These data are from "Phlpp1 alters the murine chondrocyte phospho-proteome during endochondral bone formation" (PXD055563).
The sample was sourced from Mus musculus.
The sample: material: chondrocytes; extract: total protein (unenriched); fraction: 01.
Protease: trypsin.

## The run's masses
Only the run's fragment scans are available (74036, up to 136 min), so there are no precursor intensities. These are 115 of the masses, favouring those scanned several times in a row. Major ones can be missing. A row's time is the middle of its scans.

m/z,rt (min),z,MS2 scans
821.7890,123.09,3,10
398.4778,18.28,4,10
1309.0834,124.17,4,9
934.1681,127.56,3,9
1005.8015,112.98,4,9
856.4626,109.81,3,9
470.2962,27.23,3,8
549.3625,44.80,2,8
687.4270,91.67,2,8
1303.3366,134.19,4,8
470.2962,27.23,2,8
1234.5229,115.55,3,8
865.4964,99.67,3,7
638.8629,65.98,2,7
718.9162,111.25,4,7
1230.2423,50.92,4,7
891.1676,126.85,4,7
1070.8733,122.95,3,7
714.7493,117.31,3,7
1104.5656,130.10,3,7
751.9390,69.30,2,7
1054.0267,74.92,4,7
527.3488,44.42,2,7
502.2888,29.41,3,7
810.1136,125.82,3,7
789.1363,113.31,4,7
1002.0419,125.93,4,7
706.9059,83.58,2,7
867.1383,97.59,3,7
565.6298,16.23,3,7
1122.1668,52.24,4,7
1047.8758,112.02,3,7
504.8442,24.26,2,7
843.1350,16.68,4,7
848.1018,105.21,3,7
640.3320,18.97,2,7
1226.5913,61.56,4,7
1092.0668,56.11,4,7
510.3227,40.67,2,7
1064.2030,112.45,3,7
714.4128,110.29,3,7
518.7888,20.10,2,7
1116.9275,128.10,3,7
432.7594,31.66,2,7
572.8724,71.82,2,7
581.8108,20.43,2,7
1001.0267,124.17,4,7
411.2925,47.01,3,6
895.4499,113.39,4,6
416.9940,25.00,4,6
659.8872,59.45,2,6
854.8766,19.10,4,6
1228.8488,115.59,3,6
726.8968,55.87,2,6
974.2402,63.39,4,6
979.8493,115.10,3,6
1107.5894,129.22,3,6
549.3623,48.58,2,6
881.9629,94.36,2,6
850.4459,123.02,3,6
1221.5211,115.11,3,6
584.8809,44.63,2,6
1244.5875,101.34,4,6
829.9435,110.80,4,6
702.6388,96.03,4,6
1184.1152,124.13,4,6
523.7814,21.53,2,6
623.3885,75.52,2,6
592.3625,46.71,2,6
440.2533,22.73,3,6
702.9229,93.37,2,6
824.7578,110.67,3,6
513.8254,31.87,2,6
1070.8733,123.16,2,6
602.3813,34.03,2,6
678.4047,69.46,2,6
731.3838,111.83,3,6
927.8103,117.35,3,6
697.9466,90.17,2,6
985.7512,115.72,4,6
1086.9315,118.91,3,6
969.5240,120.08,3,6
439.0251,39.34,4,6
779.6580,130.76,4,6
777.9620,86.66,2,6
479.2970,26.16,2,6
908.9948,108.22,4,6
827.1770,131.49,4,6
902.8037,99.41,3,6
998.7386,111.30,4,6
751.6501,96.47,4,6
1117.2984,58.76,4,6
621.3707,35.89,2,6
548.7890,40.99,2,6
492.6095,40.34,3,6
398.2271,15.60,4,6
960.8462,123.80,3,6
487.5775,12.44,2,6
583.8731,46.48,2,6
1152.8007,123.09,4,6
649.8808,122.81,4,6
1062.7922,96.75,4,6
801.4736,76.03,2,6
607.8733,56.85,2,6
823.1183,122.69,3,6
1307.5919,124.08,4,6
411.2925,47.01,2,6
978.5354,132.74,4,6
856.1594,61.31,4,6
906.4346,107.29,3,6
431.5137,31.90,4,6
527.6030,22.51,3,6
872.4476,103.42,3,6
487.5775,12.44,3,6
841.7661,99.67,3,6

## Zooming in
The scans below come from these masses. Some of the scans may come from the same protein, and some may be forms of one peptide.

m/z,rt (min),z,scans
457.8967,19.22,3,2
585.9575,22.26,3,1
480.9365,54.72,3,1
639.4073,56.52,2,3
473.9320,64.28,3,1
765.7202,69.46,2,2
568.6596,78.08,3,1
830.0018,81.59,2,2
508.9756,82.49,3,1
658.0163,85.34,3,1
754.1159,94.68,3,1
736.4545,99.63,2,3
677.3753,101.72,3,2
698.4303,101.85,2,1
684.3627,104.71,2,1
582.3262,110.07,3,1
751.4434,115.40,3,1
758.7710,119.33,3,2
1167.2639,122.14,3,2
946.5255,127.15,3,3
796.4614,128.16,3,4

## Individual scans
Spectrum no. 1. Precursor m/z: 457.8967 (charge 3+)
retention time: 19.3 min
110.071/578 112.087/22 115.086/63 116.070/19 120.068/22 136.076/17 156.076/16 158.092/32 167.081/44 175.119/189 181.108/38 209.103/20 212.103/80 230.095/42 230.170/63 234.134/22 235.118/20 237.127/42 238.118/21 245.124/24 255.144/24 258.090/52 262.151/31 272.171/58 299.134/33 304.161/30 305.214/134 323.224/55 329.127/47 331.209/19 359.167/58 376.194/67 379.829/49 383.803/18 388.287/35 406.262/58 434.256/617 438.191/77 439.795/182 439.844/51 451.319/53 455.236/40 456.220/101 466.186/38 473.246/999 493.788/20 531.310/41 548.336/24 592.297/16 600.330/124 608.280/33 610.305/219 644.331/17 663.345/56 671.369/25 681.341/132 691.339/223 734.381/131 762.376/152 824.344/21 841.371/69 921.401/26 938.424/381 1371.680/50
Possible sequences:
1. [TMTpro]-EPC[Carbamidomethyl]AHPNSR (prob. 0.99)
Source protein: Phosphoenolpyruvate carboxykinase [GTP], mitochondrial (Pck2, Q8BH04) (or a close relative)
Ions assigned:
y1	175.119
y2	262.151
y3	376.194
y4	473.246
y4++	237.127
y5	610.305
y6	681.341
y7	841.371
y8	938.424
b1	434.256
b2	531.310
b3	691.339
b4	762.376
y1-NH3	158.092
y2-NH3	245.124
y3-NH3	359.167
y4-H2O	455.236
y4-NH3	456.220
y5-H2O	592.297
y7-NH3	824.344
y8-NH3	921.401
a1	406.262
a3	663.345
a4	734.381
prec	1371.680
internal AH-CO	181.108
internal AH	209.103
internal PN	212.103
internal PC[Carbamidomethyl]-CO	230.095
internal HP	235.118
internal PC[Carbamidomethyl]	258.090
internal PNS	299.134
internal PC[Carbamidomethyl]A	329.127
internal PC[Carbamidomethyl]AH	466.186
imm H	110.071
imm R-NH3	112.087
tag ion	305.214

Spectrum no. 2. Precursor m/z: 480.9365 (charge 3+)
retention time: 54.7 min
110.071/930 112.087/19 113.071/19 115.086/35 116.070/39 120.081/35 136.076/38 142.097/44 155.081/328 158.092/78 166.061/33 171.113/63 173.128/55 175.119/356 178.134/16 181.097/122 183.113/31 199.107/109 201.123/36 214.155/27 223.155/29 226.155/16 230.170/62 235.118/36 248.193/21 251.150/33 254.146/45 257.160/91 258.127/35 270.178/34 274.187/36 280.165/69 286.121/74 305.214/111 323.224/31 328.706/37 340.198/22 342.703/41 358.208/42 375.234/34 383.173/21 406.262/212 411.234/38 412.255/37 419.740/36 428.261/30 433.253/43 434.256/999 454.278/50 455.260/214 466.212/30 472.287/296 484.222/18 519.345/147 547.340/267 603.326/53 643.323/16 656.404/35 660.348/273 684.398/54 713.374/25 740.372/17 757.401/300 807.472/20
Possible sequences:
1. [TMTpro]-ELHPGMPTVR (prob. 0.99)
Source protein: HEAT repeat-containing protein 1 (Heatr1, G3X9B1)
Ions assigned:
y1	175.119
y2	274.187
y3	375.234
y4	472.287
y5	603.326
y6	660.348
y7	757.401
b1	434.256
b2	547.340
b3	684.398
b3++	342.703
b5++	419.740
y1-NH3	158.092
y2-NH3	257.160
y3-NH3	358.208
y4-H2O	454.278
y4-NH3	455.260
y6-NH3	643.323
y7-NH3	740.372
a1	406.262
a2	519.345
a3	656.404
internal PG	155.081
internal PT-CO	171.113
internal TV-CO	173.128
internal PT-H2O	181.097
internal TV-H2O	183.113
internal PT	199.107
internal TV	201.123
internal LH-CO	223.155
internal HP	235.118
internal LH	251.150
internal PGM	286.121
internal PGMP	383.173
internal PGMPT	484.222
imm H	110.071
imm R-NH3	112.087
tag ion	305.214

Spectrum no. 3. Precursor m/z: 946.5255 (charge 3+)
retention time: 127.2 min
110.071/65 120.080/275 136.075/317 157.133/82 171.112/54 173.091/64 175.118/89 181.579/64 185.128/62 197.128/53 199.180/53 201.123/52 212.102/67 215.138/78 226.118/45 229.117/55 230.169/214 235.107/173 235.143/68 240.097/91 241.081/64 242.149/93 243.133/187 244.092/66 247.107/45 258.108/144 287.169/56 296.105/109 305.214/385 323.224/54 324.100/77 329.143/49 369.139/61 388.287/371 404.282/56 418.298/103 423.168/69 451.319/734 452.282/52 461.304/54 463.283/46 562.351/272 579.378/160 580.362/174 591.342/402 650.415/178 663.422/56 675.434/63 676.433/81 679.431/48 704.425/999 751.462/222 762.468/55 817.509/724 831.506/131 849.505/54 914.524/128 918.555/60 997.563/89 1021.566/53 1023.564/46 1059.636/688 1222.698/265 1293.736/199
Possible sequences:
1. [TMTpro]-GTQLLEIYALEIQM[Oxidation]YTAQK[TMTpro] (prob. 0.99)
Source protein: COP9 signalosome complex subunit 2 (Cops2, P61202)
Ions assigned:
y1	451.319
y2	579.378
y3	650.415
y4	751.462
y5	914.524
b2	463.283
b3	591.342
b4	704.425
b5	817.509
b7	1059.636
b8	1222.698
b9	1293.736
y2-NH3	562.351
y6-CH4SO	997.563
a4	676.433
internal AL-CO	157.133
internal TA	173.091
internal AL	185.128
internal LE-CO	215.138
internal YA	235.107
internal QL	242.149
internal LE	243.133
imm Y	136.075
tag ion	305.214

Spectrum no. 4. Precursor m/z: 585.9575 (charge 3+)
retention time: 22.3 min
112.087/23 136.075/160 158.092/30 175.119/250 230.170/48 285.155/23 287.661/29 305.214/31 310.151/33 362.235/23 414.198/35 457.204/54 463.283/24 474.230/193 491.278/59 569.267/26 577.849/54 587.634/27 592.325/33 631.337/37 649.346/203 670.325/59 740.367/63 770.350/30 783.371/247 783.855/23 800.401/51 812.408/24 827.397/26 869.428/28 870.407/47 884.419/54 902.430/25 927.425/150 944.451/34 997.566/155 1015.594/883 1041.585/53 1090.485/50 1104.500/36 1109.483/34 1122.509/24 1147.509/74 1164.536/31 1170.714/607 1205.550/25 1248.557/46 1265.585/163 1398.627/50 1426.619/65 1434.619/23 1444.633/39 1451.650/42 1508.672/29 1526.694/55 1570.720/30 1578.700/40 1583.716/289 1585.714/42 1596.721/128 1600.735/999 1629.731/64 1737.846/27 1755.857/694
Possible sequences:
1. [TMTpro]-GETGYGSP[Oxidation]GRP[Oxidation]GER (prob. 0.75)
Source protein: Collagen alpha-1(X) chain (Col10a1, Q05306), if the peptide is right
Ions assigned:
y1	175.119
y4	474.230
y7	800.401
y9	944.451
y11	1164.536
y12	1265.585
b1	362.235
b2	491.278
b3	592.325
b4	649.346
b5	812.408
b6	869.428
y1-NH3	158.092
y4-NH3	457.204
y6-NH3	670.325
y7-NH3	783.371
y8-NH3	870.407
y9-NH3	927.425
y10-NH3	1090.485
y11-NH3	1147.509
y12-NH3	1248.557
b4-H2O	631.337
a2	463.283
prec	1755.857
imm R-NH3	112.087
imm Y	136.075
tag ion	305.214

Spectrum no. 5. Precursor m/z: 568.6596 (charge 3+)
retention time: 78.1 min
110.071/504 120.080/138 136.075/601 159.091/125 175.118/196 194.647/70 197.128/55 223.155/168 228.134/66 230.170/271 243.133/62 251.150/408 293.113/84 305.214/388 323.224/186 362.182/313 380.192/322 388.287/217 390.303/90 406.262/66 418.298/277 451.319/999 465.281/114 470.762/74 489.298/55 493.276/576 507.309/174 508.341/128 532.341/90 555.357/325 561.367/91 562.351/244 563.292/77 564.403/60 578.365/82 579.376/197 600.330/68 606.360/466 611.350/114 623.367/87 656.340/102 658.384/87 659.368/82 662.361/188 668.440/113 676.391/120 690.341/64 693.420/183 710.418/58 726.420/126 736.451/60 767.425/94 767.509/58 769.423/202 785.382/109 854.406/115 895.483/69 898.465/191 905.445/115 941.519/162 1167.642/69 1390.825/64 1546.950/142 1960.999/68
Possible sequences:
1. HLEIIYEINQK[TMTpro] (prob. 0.99)
Source protein: Glycogen phosphorylase, liver form (Pygl, Q9ET01)
Ions assigned:
y1	451.319
y2	579.376
y3	693.420
b2	251.150
b3	380.192
b4	493.276
b5	606.360
b6	769.423
b7	898.465
y2-H2O	561.367
y2-NH3	562.351
y3-NH3	676.391
b3-H2O	362.182
a2	223.155
a4	465.281
a5	578.365
internal IN	228.134
internal LE	243.133
internal YE	293.113
imm H	110.071
imm Y	136.075
tag ion	305.214

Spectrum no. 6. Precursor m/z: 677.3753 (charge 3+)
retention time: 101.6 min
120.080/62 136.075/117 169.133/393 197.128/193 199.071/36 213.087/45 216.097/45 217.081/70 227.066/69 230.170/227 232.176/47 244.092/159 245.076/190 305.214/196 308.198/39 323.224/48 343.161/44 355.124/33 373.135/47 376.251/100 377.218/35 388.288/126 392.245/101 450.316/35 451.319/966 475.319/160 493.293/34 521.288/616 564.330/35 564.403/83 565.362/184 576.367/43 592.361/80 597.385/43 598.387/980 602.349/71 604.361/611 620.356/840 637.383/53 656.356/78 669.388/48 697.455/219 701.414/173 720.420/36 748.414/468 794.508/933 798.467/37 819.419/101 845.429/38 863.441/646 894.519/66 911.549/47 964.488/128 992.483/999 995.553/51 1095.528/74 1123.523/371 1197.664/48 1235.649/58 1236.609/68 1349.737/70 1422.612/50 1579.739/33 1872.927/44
Possible sequences:
1. [TMTpro]-SEVQDEMLPVFK[TMTpro] (prob. 0.99)
Source protein: HEAT repeat-containing protein 1 (Heatr1, G3X9B1)
Ions assigned:
y1	451.319
y2	598.387
y3	697.455
y4	794.508
b1	392.245
b2	521.288
b3	620.356
b4	748.414
b5	863.441
b6	992.483
b7	1123.523
b8	1236.609
b3-H2O	602.349
b5-H2O	845.429
a2	493.293
a3	592.361
a4	720.420
a6	964.488
a7	1095.528
internal PV-CO	169.133
internal PV	197.128
internal QD-CO	216.097
internal DE-CO	217.081
internal DE-H2O	227.066
internal QD	244.092
internal DE	245.076
internal VQD	343.161
internal QDE-H2O	355.124
internal QDE	373.135
imm F	120.080
tag ion	305.214

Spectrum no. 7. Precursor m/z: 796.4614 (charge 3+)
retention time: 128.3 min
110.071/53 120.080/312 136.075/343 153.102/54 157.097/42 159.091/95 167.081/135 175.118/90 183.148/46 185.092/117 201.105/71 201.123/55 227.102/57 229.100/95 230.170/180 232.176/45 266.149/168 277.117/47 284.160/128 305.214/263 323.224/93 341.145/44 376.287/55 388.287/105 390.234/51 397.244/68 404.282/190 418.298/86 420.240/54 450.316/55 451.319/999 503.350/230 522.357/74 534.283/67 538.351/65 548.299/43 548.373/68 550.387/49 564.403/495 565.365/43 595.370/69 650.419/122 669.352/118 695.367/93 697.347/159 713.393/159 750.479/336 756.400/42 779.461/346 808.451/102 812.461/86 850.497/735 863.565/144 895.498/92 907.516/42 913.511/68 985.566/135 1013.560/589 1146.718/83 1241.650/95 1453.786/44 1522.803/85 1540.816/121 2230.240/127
Possible sequences:
1. [TMTpro]-VVFEAYPMPSVLWLK[TMTpro] (prob. 0.99)
Source protein: Platelet-derived growth factor receptor beta (Pdgfrb, P05622)
Ions assigned:
y1	451.319
y2	564.403
y3	750.479
y4	863.565
y7	1146.718
b1	404.282
b2	503.350
b3	650.419
b4	779.461
b5	850.497
b6	1013.560
b8	1241.650
a1	376.287
a6	985.566
internal PS-CO	157.097
internal PS-H2O	167.081
internal PS	185.092
internal PM-CO	201.105
internal PM	229.100
internal PSV-H2O	266.149
internal FE	277.117
internal PSV	284.160
internal PSVL	397.244
imm F	120.080
imm Y	136.075
imm W	159.091
tag ion	305.214

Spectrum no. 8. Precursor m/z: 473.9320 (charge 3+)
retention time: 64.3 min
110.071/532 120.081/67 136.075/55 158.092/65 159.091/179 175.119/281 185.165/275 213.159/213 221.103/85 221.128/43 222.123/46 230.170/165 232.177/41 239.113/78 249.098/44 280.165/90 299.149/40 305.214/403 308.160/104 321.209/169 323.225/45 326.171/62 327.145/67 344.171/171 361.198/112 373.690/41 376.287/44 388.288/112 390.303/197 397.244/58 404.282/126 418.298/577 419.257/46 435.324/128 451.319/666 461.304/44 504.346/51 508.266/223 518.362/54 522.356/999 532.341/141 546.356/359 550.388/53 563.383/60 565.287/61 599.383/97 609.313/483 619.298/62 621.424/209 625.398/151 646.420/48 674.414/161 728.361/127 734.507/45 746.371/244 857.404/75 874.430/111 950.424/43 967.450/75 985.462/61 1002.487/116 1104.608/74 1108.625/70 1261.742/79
Possible sequences:
1. [TMTpro]-LQQHTFWR (prob. 0.99)
Source protein: HEAT repeat-containing protein 1 (Heatr1, G3X9B1)
Ions assigned:
y1	175.119
y2	361.198
y3	508.266
y4	609.313
y5	746.371
y5++	373.690
y6	874.430
y7	1002.487
b1	418.298
b2	546.356
b3	674.414
y1-NH3	158.092
y2-NH3	344.171
y5-H2O	728.361
y6-NH3	857.404
y7-NH3	985.462
a1	390.303
a2	518.362
a3	646.420
internal HT-H2O	221.103
internal HT	239.113
imm H	110.071
imm F	120.081
imm W	159.091
tag ion	305.214

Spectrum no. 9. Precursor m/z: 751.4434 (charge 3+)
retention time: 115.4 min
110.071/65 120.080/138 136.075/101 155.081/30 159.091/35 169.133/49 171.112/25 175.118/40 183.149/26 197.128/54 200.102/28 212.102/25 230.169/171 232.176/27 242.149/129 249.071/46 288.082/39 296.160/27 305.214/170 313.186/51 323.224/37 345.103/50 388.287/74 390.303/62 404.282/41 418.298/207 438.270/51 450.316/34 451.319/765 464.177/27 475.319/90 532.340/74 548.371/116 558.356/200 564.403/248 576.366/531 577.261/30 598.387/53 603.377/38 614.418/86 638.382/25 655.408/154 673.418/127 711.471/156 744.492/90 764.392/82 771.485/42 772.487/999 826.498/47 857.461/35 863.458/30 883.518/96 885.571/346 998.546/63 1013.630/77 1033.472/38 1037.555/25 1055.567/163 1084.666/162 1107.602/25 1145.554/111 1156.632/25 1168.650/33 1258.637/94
Possible sequences:
1. [TMTpro]-LGTPVLQALGDGDFIK[TMTpro] (prob. 0.99)
Source protein: Phosphoenolpyruvate carboxykinase [GTP], mitochondrial (Pck2, Q8BH04)
Ions assigned:
y1	451.319
y2	564.403
y3	711.471
y4	826.498
y5	883.518
y6	998.546
y7	1055.567
y8	1168.650
b1	418.298
b2	475.319
b3	576.366
b4	673.418
b5	772.487
b6	885.571
b7	1013.630
b8	1084.666
y7-H2O	1037.555
b3-H2O	558.356
b4-H2O	655.408
a1	390.303
a3	548.371
a5	744.492
internal PV-CO	169.133
internal LG	171.112
internal PV	197.128
internal QA	200.102
internal LQ	242.149
internal DGD	288.082
internal LQA	313.186
internal GDGD	345.103
internal PVLQ	438.270
imm F	120.080
tag ion	305.214

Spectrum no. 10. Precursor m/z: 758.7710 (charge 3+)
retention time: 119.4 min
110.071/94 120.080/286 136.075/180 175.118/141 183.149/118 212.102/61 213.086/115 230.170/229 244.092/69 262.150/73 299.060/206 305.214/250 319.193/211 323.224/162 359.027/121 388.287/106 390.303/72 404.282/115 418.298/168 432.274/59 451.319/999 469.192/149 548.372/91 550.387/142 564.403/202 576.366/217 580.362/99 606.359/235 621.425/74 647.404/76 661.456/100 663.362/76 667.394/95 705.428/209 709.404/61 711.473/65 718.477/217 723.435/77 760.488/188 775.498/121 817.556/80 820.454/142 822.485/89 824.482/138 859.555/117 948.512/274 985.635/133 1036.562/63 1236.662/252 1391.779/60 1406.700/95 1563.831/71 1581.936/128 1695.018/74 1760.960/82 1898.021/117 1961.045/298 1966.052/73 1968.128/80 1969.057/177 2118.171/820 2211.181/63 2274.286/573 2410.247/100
Possible sequences:
1. [TMTpro]-LGTPVLQALGDGDFIK[TMTpro] with a sodium ion in place of a proton (+21.982 Da) (unlocalised) (prob. 0.40)
Source protein: Phosphoenolpyruvate carboxykinase [GTP], mitochondrial (Pck2, Q8BH04), if the peptide is right
Ions assigned:
y1	451.319
y2	564.403
y3	711.473
b1	418.298
b3	576.366
b11	1391.779
b13	1563.831
a1	390.303
a3	548.372
prec	2274.286
imm F	120.080
tag ion	305.214

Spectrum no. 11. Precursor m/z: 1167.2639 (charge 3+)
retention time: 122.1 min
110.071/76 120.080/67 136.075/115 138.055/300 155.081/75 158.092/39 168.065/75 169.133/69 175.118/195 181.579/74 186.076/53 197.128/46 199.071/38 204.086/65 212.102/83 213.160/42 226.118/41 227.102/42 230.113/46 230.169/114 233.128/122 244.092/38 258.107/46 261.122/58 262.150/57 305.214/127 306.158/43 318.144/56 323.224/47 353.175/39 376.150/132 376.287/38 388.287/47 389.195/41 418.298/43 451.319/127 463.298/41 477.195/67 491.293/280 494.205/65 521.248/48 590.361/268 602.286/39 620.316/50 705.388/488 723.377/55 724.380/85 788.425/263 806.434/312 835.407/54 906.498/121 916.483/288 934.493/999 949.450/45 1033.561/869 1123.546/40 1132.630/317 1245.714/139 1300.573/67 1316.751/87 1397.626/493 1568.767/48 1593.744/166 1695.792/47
Possible sequences:
1. [TMTpro]-WVDTQVVLALPYDTPVPGYMNNTVNTMR via the M+1 peak (prob. 0.99)
Source protein: Glycogen phosphorylase, liver form (Pygl, Q9ET01)
Ions assigned:
y1	175.118
y2	306.158
y4	521.248
y5	620.316
y7	835.407
y8	949.450
y11	1300.573
y12	1397.626
y14	1593.744
b1	491.293
b2	590.361
b3	705.388
b4	806.434
b5	934.493
b6	1033.561
b7	1132.630
b8	1245.714
b9	1316.751
y1-NH3	158.092
y3-H2O	389.195
b4-H2O	788.425
b5-H2O	916.483
a1	463.298
a5	906.498
internal PG	155.081
internal PV-CO	169.133
internal PV	197.128
internal TQ-H2O	212.102
internal VL	213.160
internal TQ	230.113
internal PY-CO	233.128
internal PY	261.122
internal PGY	318.144
internal PYD	376.150
internal PYDT	477.195
imm Y	136.075
tag ion	305.214

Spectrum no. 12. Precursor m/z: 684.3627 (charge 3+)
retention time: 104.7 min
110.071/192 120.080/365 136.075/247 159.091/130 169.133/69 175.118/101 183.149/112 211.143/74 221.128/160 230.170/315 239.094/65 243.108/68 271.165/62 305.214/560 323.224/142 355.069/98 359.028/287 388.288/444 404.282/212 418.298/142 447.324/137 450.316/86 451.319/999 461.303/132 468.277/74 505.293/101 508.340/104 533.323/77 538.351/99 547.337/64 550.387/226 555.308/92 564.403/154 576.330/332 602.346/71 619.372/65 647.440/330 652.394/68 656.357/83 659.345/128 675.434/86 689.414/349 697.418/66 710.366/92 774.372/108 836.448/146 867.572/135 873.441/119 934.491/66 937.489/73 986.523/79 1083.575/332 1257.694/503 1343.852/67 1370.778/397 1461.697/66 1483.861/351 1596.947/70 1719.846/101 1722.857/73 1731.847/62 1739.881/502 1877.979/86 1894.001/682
Possible sequences:
1. [TMTpro]-AEALM[Oxidation]MPLVDQLENR via the M+1 peak (prob. 0.98)
Source protein: HEAT repeat-containing protein 1 (Heatr1, G3X9B1)
Ions assigned:
y1	175.118
y5	659.345
y6	774.372
y7	873.441
y8	986.523
y9	1083.575
b2	505.293
b3	576.330
b4	689.414
b5	836.448
tag ion	305.214

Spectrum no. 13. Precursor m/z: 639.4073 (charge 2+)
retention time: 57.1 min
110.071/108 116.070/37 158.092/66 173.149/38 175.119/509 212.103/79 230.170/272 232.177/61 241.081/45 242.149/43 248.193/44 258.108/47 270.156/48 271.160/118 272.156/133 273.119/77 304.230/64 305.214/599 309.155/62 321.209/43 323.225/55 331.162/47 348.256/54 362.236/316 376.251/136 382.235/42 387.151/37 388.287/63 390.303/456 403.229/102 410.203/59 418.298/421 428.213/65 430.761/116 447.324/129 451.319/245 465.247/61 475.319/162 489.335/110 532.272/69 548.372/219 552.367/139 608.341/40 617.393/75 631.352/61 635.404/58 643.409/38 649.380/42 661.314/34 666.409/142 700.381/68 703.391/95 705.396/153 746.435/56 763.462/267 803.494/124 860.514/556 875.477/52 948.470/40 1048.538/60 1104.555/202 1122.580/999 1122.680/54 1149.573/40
Possible sequences:
1. [TMTpro]-GLPASPK[TMTpro] (prob. 0.60)
2. [TMTpro]-GPLASPK[TMTpro] (prob. 0.15)
Ions assigned, assuming the first:
y1	451.319
y2	548.372
y3	635.404
y5	803.494
b1	362.236
b2	475.319
b4	643.409
y3-H2O	617.393
a2	447.324
tag ion	305.214

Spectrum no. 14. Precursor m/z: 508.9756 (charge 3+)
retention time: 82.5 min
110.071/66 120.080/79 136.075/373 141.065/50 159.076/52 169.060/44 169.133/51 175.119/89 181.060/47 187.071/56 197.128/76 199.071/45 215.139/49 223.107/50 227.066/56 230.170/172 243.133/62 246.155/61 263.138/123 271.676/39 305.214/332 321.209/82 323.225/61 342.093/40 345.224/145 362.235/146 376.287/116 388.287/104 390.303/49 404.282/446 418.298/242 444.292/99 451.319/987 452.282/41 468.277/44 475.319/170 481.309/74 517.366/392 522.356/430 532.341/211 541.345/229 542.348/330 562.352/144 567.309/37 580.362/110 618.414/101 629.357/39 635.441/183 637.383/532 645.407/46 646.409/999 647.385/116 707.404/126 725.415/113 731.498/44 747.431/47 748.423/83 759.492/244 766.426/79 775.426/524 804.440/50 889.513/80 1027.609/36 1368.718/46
Possible sequences:
1. [TMTpro]-VLELEGEK[TMTpro] (prob. 0.99)
Source protein: COP9 signalosome complex subunit 2 (Cops2, P61202)
Ions assigned:
y1	451.319
y2	580.362
y3	637.383
y4	766.426
b1	404.282
b2	517.366
b3	646.409
b4	759.492
y2-H2O	562.352
a1	376.287
a3	618.414
a4	731.498
internal EG-CO	159.076
internal EG-H2O	169.060
internal EG	187.071
internal LE-CO	215.139
internal LE	243.133
tag ion	305.214

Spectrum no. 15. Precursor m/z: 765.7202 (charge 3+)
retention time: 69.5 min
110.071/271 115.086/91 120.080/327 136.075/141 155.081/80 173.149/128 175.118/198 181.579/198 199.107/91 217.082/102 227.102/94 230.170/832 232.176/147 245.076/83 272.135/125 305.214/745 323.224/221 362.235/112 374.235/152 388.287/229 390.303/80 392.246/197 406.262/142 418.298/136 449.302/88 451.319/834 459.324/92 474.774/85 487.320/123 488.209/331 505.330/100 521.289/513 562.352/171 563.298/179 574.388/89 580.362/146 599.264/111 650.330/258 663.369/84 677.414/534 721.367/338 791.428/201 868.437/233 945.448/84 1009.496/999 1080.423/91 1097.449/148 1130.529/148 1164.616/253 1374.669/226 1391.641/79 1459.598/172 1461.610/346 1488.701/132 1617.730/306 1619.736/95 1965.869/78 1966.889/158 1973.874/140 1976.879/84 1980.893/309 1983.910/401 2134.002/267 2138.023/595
Possible sequences:
1. [TMTpro]-TDEAFFDSERDPEK[TMTpro] via the M+1 peak (prob. 0.99)
Source protein: HEAT repeat-containing protein 1 (Heatr1, G3X9B1)
Ions assigned:
y1	451.319
y2	580.362
y3	677.414
y5++	474.774
y7	1164.616
b1	406.262
b2	521.289
b3	650.330
b4	721.367
b5	868.437
b7	1130.529
b11	1617.730
y2-H2O	562.352
internal DSER	488.209
imm F	120.080
tag ion	305.214

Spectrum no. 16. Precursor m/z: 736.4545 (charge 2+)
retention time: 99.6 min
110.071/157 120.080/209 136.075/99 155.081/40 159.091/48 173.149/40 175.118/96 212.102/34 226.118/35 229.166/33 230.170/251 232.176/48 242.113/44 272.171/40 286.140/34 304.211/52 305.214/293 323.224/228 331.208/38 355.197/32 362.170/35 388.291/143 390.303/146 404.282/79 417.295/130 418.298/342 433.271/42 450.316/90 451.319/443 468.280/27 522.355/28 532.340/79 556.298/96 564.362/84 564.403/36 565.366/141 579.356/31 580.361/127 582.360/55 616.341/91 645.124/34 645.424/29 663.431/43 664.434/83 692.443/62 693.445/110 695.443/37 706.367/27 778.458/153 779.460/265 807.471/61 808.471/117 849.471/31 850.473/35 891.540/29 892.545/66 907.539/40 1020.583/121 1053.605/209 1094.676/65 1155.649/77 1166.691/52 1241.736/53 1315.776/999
Possible sequences:
1. [TMTpro]-IFVDIEK[TMTpro] (prob. 0.99)
Source protein: Glycogen phosphorylase, liver form (Pygl, Q9ET01)
Ions assigned:
y1	451.319
y2	580.361
y3	693.445
y4	808.471
y5	907.539
b1	418.298
b2	565.366
b3	664.434
b4	779.460
b5	892.545
a1	390.303
internal FVD	362.170
imm F	120.080
tag ion	305.214

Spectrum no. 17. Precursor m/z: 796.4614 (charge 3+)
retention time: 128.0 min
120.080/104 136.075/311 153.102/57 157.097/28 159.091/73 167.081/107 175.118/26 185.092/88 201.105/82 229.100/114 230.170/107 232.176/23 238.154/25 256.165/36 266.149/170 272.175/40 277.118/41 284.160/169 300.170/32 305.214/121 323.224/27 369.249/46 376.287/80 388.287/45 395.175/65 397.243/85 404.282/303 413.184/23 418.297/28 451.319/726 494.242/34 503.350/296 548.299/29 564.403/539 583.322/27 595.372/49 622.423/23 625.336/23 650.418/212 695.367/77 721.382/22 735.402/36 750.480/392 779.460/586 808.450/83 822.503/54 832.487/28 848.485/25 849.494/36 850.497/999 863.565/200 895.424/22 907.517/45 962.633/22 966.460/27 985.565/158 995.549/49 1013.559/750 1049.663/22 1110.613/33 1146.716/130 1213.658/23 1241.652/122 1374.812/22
The same precursor as scan 7 and at about the same time. Shared peaks include scan 7's b5, b6, b8, y1, y2, y3, y4 and y7.
Possible sequences:
1. [TMTpro]-VVFEAYPMPSVLWLK[TMTpro] (prob. 0.99)
Source protein: Platelet-derived growth factor receptor beta (Pdgfrb, P05622)
Ions assigned:
y1	451.319
y2	564.403
y3	750.480
y4	863.565
y5	962.633
y6	1049.663
y7	1146.716
y9	1374.812
b1	404.282
b2	503.350
b3	650.418
b4	779.460
b5	850.497
b6	1013.559
b7	1110.613
b8	1241.652
b5-H2O	832.487
b6-H2O	995.549
a1	376.287
a3	622.423
a5	822.503
a6	985.565
a8	1213.658
internal PS-CO	157.097
internal PS-H2O	167.081
internal PS	185.092
internal PM-CO	201.105
internal PM	229.100
internal PSV-H2O	266.149
internal LW-CO	272.175
internal FE	277.118
internal PSV	284.160
internal LW	300.170
internal PSVL	397.243
internal PMPS	413.184
internal PSVLW	583.322
internal PMPSVL	625.336
imm F	120.080
imm Y	136.075
imm W	159.091
tag ion	305.214

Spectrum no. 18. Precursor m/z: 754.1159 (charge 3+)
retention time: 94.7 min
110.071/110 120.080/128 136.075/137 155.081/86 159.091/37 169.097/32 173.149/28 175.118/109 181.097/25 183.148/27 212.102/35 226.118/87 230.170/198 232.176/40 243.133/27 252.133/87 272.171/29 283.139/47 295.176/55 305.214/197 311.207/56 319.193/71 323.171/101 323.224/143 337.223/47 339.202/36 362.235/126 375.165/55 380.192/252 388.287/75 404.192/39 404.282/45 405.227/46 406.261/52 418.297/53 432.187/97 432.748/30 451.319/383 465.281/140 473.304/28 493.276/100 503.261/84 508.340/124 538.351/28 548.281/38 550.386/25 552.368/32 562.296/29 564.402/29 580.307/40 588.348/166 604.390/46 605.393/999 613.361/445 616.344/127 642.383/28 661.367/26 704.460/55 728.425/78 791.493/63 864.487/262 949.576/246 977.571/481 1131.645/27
Possible sequences:
1. [TMTpro]-GPPGPPGIPGPAGISVPGK[TMTpro] (prob. 0.99)
Source protein: Collagen alpha-1(X) chain (Col10a1, Q05306)
Ions assigned:
y1	451.319
y2	508.340
y3	605.393
y4	704.460
y5	791.493
y11++	642.383
b1	362.235
b4	613.361
b7	864.487
b8	977.571
b10	1131.645
a8	949.576
internal PG	155.081
internal PA	169.097
internal GPA	226.118
internal PPG	252.133
internal GPAG	283.139
internal PGPA	323.171
internal PAGI	339.202
internal PGPAG	380.192
internal PGPAGI	493.276
internal PPGPPG	503.261
tag ion	305.214

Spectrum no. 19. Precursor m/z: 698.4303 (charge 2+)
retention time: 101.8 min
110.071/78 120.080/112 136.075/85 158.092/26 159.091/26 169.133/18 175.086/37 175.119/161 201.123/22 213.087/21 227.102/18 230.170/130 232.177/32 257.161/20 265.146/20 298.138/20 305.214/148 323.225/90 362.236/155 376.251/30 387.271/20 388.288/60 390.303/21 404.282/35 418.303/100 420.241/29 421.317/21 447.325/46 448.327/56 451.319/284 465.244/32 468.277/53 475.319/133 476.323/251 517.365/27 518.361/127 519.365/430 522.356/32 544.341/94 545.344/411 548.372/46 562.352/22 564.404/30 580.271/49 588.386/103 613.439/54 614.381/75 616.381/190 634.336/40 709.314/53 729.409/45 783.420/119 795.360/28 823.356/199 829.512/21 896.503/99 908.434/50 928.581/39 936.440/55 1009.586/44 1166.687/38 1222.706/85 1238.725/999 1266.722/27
Possible sequences:
1. [TMTpro]-YVSELILVR (prob. 0.90)
Source protein: Platelet-derived growth factor receptor beta (Pdgfrb, P05622)
Ions assigned:
y1	175.119
y3	387.271
y5	613.439
y7	829.512
y8	928.581
b1	468.277
b4	783.420
b5	896.503
b6	1009.586
y1-NH3	158.092
y2-NH3	257.161
imm Y	136.075
tag ion	305.214

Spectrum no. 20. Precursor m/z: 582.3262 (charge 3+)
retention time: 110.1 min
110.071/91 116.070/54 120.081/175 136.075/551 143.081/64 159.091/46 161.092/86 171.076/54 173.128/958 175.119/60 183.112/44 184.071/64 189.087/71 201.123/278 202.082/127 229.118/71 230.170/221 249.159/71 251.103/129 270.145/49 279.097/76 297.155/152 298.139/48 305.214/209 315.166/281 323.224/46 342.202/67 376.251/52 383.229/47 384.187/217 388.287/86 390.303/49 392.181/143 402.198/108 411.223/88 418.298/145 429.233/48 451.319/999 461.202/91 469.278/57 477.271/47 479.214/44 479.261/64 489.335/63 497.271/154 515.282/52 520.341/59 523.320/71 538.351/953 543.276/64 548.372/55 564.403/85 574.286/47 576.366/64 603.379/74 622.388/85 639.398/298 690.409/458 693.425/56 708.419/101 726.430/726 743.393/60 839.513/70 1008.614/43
Possible sequences:
1. SINSILDYISTSK[TMTpro] (prob. 0.99)
Source protein: COP9 signalosome complex subunit 2 (Cops2, P61202)
Ions assigned:
y1	451.319
y2	538.351
y3	639.398
y4	726.430
y5	839.513
b2	201.123
b3	315.166
b4	402.198
b5	515.282
b7	743.393
y2-H2O	520.341
y4-H2O	708.419
b2-H2O	183.112
b3-H2O	297.155
b3-NH3	298.139
b4-H2O	384.187
b5-H2O	497.271
a2	173.128
internal ST-CO	161.092
internal ST-H2O	171.076
internal NS-H2O	184.071
internal ST	189.087
internal NS	202.082
internal LD	229.118
internal DY-CO	251.103
internal DY	279.097
internal ILD	342.202
internal LDY	392.181
internal SILD	429.233
internal DYIS	479.214
imm Y	136.075
tag ion	305.214

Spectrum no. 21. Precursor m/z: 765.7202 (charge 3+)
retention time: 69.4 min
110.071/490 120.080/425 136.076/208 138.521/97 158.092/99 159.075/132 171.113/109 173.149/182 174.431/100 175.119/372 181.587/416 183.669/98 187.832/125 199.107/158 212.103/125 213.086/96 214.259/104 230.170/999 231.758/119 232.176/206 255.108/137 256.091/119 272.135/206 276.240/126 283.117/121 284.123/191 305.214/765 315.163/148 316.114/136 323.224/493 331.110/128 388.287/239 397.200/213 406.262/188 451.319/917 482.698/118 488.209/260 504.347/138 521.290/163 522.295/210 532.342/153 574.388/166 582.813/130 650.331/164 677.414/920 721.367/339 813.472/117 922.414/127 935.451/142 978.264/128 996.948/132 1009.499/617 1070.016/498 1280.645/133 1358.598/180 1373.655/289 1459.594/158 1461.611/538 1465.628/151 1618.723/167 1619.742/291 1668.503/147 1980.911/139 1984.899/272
Possible sequences:
1. [TMTpro]-TDEAFFDSERDPEK[TMTpro] via the M+1 peak (prob. 0.99)
Source protein: HEAT repeat-containing protein 1 (Heatr1, G3X9B1)
Ions assigned:
y1	451.319
y3	677.414
y7++	582.813
b1	406.262
b2	521.290
b3	650.331
b4	721.367
b13++	922.414
internal DEA	316.114
internal DSER	488.209
imm F	120.080
tag ion	305.214
b2 13C	522.295

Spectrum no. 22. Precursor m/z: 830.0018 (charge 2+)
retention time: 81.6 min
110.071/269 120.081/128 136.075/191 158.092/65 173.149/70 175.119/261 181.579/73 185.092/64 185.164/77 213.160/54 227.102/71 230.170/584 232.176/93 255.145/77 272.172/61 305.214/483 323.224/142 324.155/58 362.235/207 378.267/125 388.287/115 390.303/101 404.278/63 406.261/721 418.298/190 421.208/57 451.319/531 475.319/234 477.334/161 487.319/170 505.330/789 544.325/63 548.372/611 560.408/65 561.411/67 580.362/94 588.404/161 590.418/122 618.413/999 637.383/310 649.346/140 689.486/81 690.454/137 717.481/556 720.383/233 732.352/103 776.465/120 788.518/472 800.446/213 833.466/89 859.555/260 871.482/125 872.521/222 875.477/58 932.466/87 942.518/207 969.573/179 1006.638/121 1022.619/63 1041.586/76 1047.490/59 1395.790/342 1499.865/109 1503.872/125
Possible sequences:
1. [TMTpro]-TVLVAAYGEK[TMTpro] (prob. 0.99)
Source protein: HEAT repeat-containing protein 1 (Heatr1, G3X9B1)
Ions assigned:
y1	451.319
y2	580.362
y3	637.383
y4	800.446
y5	871.482
y6	942.518
y7	1041.586
b1	406.261
b2	505.330
b3	618.413
b4	717.481
b5	788.518
b6	859.555
b7	1022.619
b2-H2O	487.319
a1	378.267
a2	477.334
a3	590.418
a4	689.486
internal VL-CO	185.164
internal VL	213.160
imm Y	136.075
tag ion	305.214

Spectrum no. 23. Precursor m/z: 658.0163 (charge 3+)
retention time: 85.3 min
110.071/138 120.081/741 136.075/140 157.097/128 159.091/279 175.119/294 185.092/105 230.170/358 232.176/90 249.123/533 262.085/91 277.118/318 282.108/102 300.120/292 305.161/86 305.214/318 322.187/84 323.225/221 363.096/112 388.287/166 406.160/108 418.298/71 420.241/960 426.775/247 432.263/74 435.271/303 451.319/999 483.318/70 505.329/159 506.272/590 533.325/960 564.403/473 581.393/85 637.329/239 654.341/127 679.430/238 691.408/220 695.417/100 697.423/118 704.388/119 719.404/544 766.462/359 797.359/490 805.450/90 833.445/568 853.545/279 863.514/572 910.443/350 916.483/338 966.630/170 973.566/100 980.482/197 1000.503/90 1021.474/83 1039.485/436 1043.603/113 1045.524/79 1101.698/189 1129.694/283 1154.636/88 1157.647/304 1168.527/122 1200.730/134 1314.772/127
Possible sequences:
1. [TMTpro]-DIWNM[Oxidation]EPSDLK[TMTpro] (prob. 0.99)
Source protein: Glycogen phosphorylase, liver form (Pygl, Q9ET01)
Ions assigned:
y1	451.319
y2	564.403
y3	679.430
y4	766.462
y5	863.514
y5++	432.263
b1	420.241
b2	533.325
b3	719.404
b4	833.445
b5	980.482
b5-CH4SO	916.483
b6-CH4SO	1045.524
a2	505.329
a3	691.408
a4	805.450
internal PSD-H2O	282.108
internal PSD	300.120
imm W	159.091
tag ion	305.214

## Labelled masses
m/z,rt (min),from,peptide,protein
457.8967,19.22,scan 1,[TMTpro]-EPC[Carbamidomethyl]AHPNSR,Pck2 (or a close relative)
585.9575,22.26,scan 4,[TMTpro]-GETGYGSP[Oxidation]GRP[Oxidation]GER (uncertain),"Col10a1, if the peptide is right"
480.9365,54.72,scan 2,[TMTpro]-ELHPGMPTVR,Heatr1
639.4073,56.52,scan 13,[TMTpro]-GLPASPK[TMTpro] (uncertain),-
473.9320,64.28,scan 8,[TMTpro]-LQQHTFWR,Heatr1
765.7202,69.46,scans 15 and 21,[TMTpro]-TDEAFFDSERDPEK[TMTpro] via the M+1 peak,Heatr1
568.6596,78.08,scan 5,HLEIIYEINQK[TMTpro],Pygl
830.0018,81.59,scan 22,[TMTpro]-TVLVAAYGEK[TMTpro],Heatr1
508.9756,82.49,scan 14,[TMTpro]-VLELEGEK[TMTpro],Cops2
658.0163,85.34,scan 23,[TMTpro]-DIWNM[Oxidation]EPSDLK[TMTpro],Pygl
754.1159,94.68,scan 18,[TMTpro]-GPPGPPGIPGPAGISVPGK[TMTpro],Col10a1
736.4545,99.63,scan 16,[TMTpro]-IFVDIEK[TMTpro],Pygl
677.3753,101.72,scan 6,[TMTpro]-SEVQDEMLPVFK[TMTpro],Heatr1
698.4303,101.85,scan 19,[TMTpro]-YVSELILVR,Pdgfrb
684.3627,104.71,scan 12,[TMTpro]-AEALM[Oxidation]MPLVDQLENR via the M+1 peak,Heatr1
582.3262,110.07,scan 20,SINSILDYISTSK[TMTpro],Cops2
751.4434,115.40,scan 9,[TMTpro]-LGTPVLQALGDGDFIK[TMTpro],Pck2
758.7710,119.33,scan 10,"[TMTpro]-LGTPVLQALGDGDFIK[TMTpro], carrying a sodium ion in place of a proton (+21.982 Da) at an undetermined site (only a guess)","Pck2, if the peptide is right"
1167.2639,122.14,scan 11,[TMTpro]-WVDTQVVLALPYDTPVPGYMNNTVNTMR via the M+1 peak,Pygl
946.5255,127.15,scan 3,[TMTpro]-GTQLLEIYALEIQM[Oxidation]YTAQK[TMTpro],Cops2
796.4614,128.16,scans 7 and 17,[TMTpro]-VVFEAYPMPSVLWLK[TMTpro],Pdgfrb

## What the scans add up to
- Scans 1 and 9: 2 peptides of Phosphoenolpyruvate carboxykinase [GTP], mitochondrial (Pck2, Q8BH04). These scans cover residues 194-209 and 415-423 of its 640 residues. 1 of the peptides could also come from a close relative. Scan 10 may belong here too.
- Scans 2, 6, 8, 12, 15, 21 and 22: 6 peptides of HEAT repeat-containing protein 1 (Heatr1, G3X9B1). These scans cover residues 1094-1103, 1427-1436, 1489-1500, 1626-1633, 1973-1986 and 2015-2029 of its 2143 residues.
- Scans 3, 14 and 20: 3 peptides of COP9 signalosome complex subunit 2 (Cops2, P61202). These scans cover residues 57-64, 111-123 and 191-209 of its 443 residues.
- Scans 5, 11, 16 and 23: 4 peptides of Glycogen phosphorylase, liver form (Pygl, Q9ET01). These scans cover residues 216-243, 353-359, 400-410 and 824-834 of its 850 residues.
- Scans 7, 17 and 19: 2 peptides of Platelet-derived growth factor receptor beta (Pdgfrb, P05622). These scans cover residues 337-351 and 376-384 of its 1098 residues.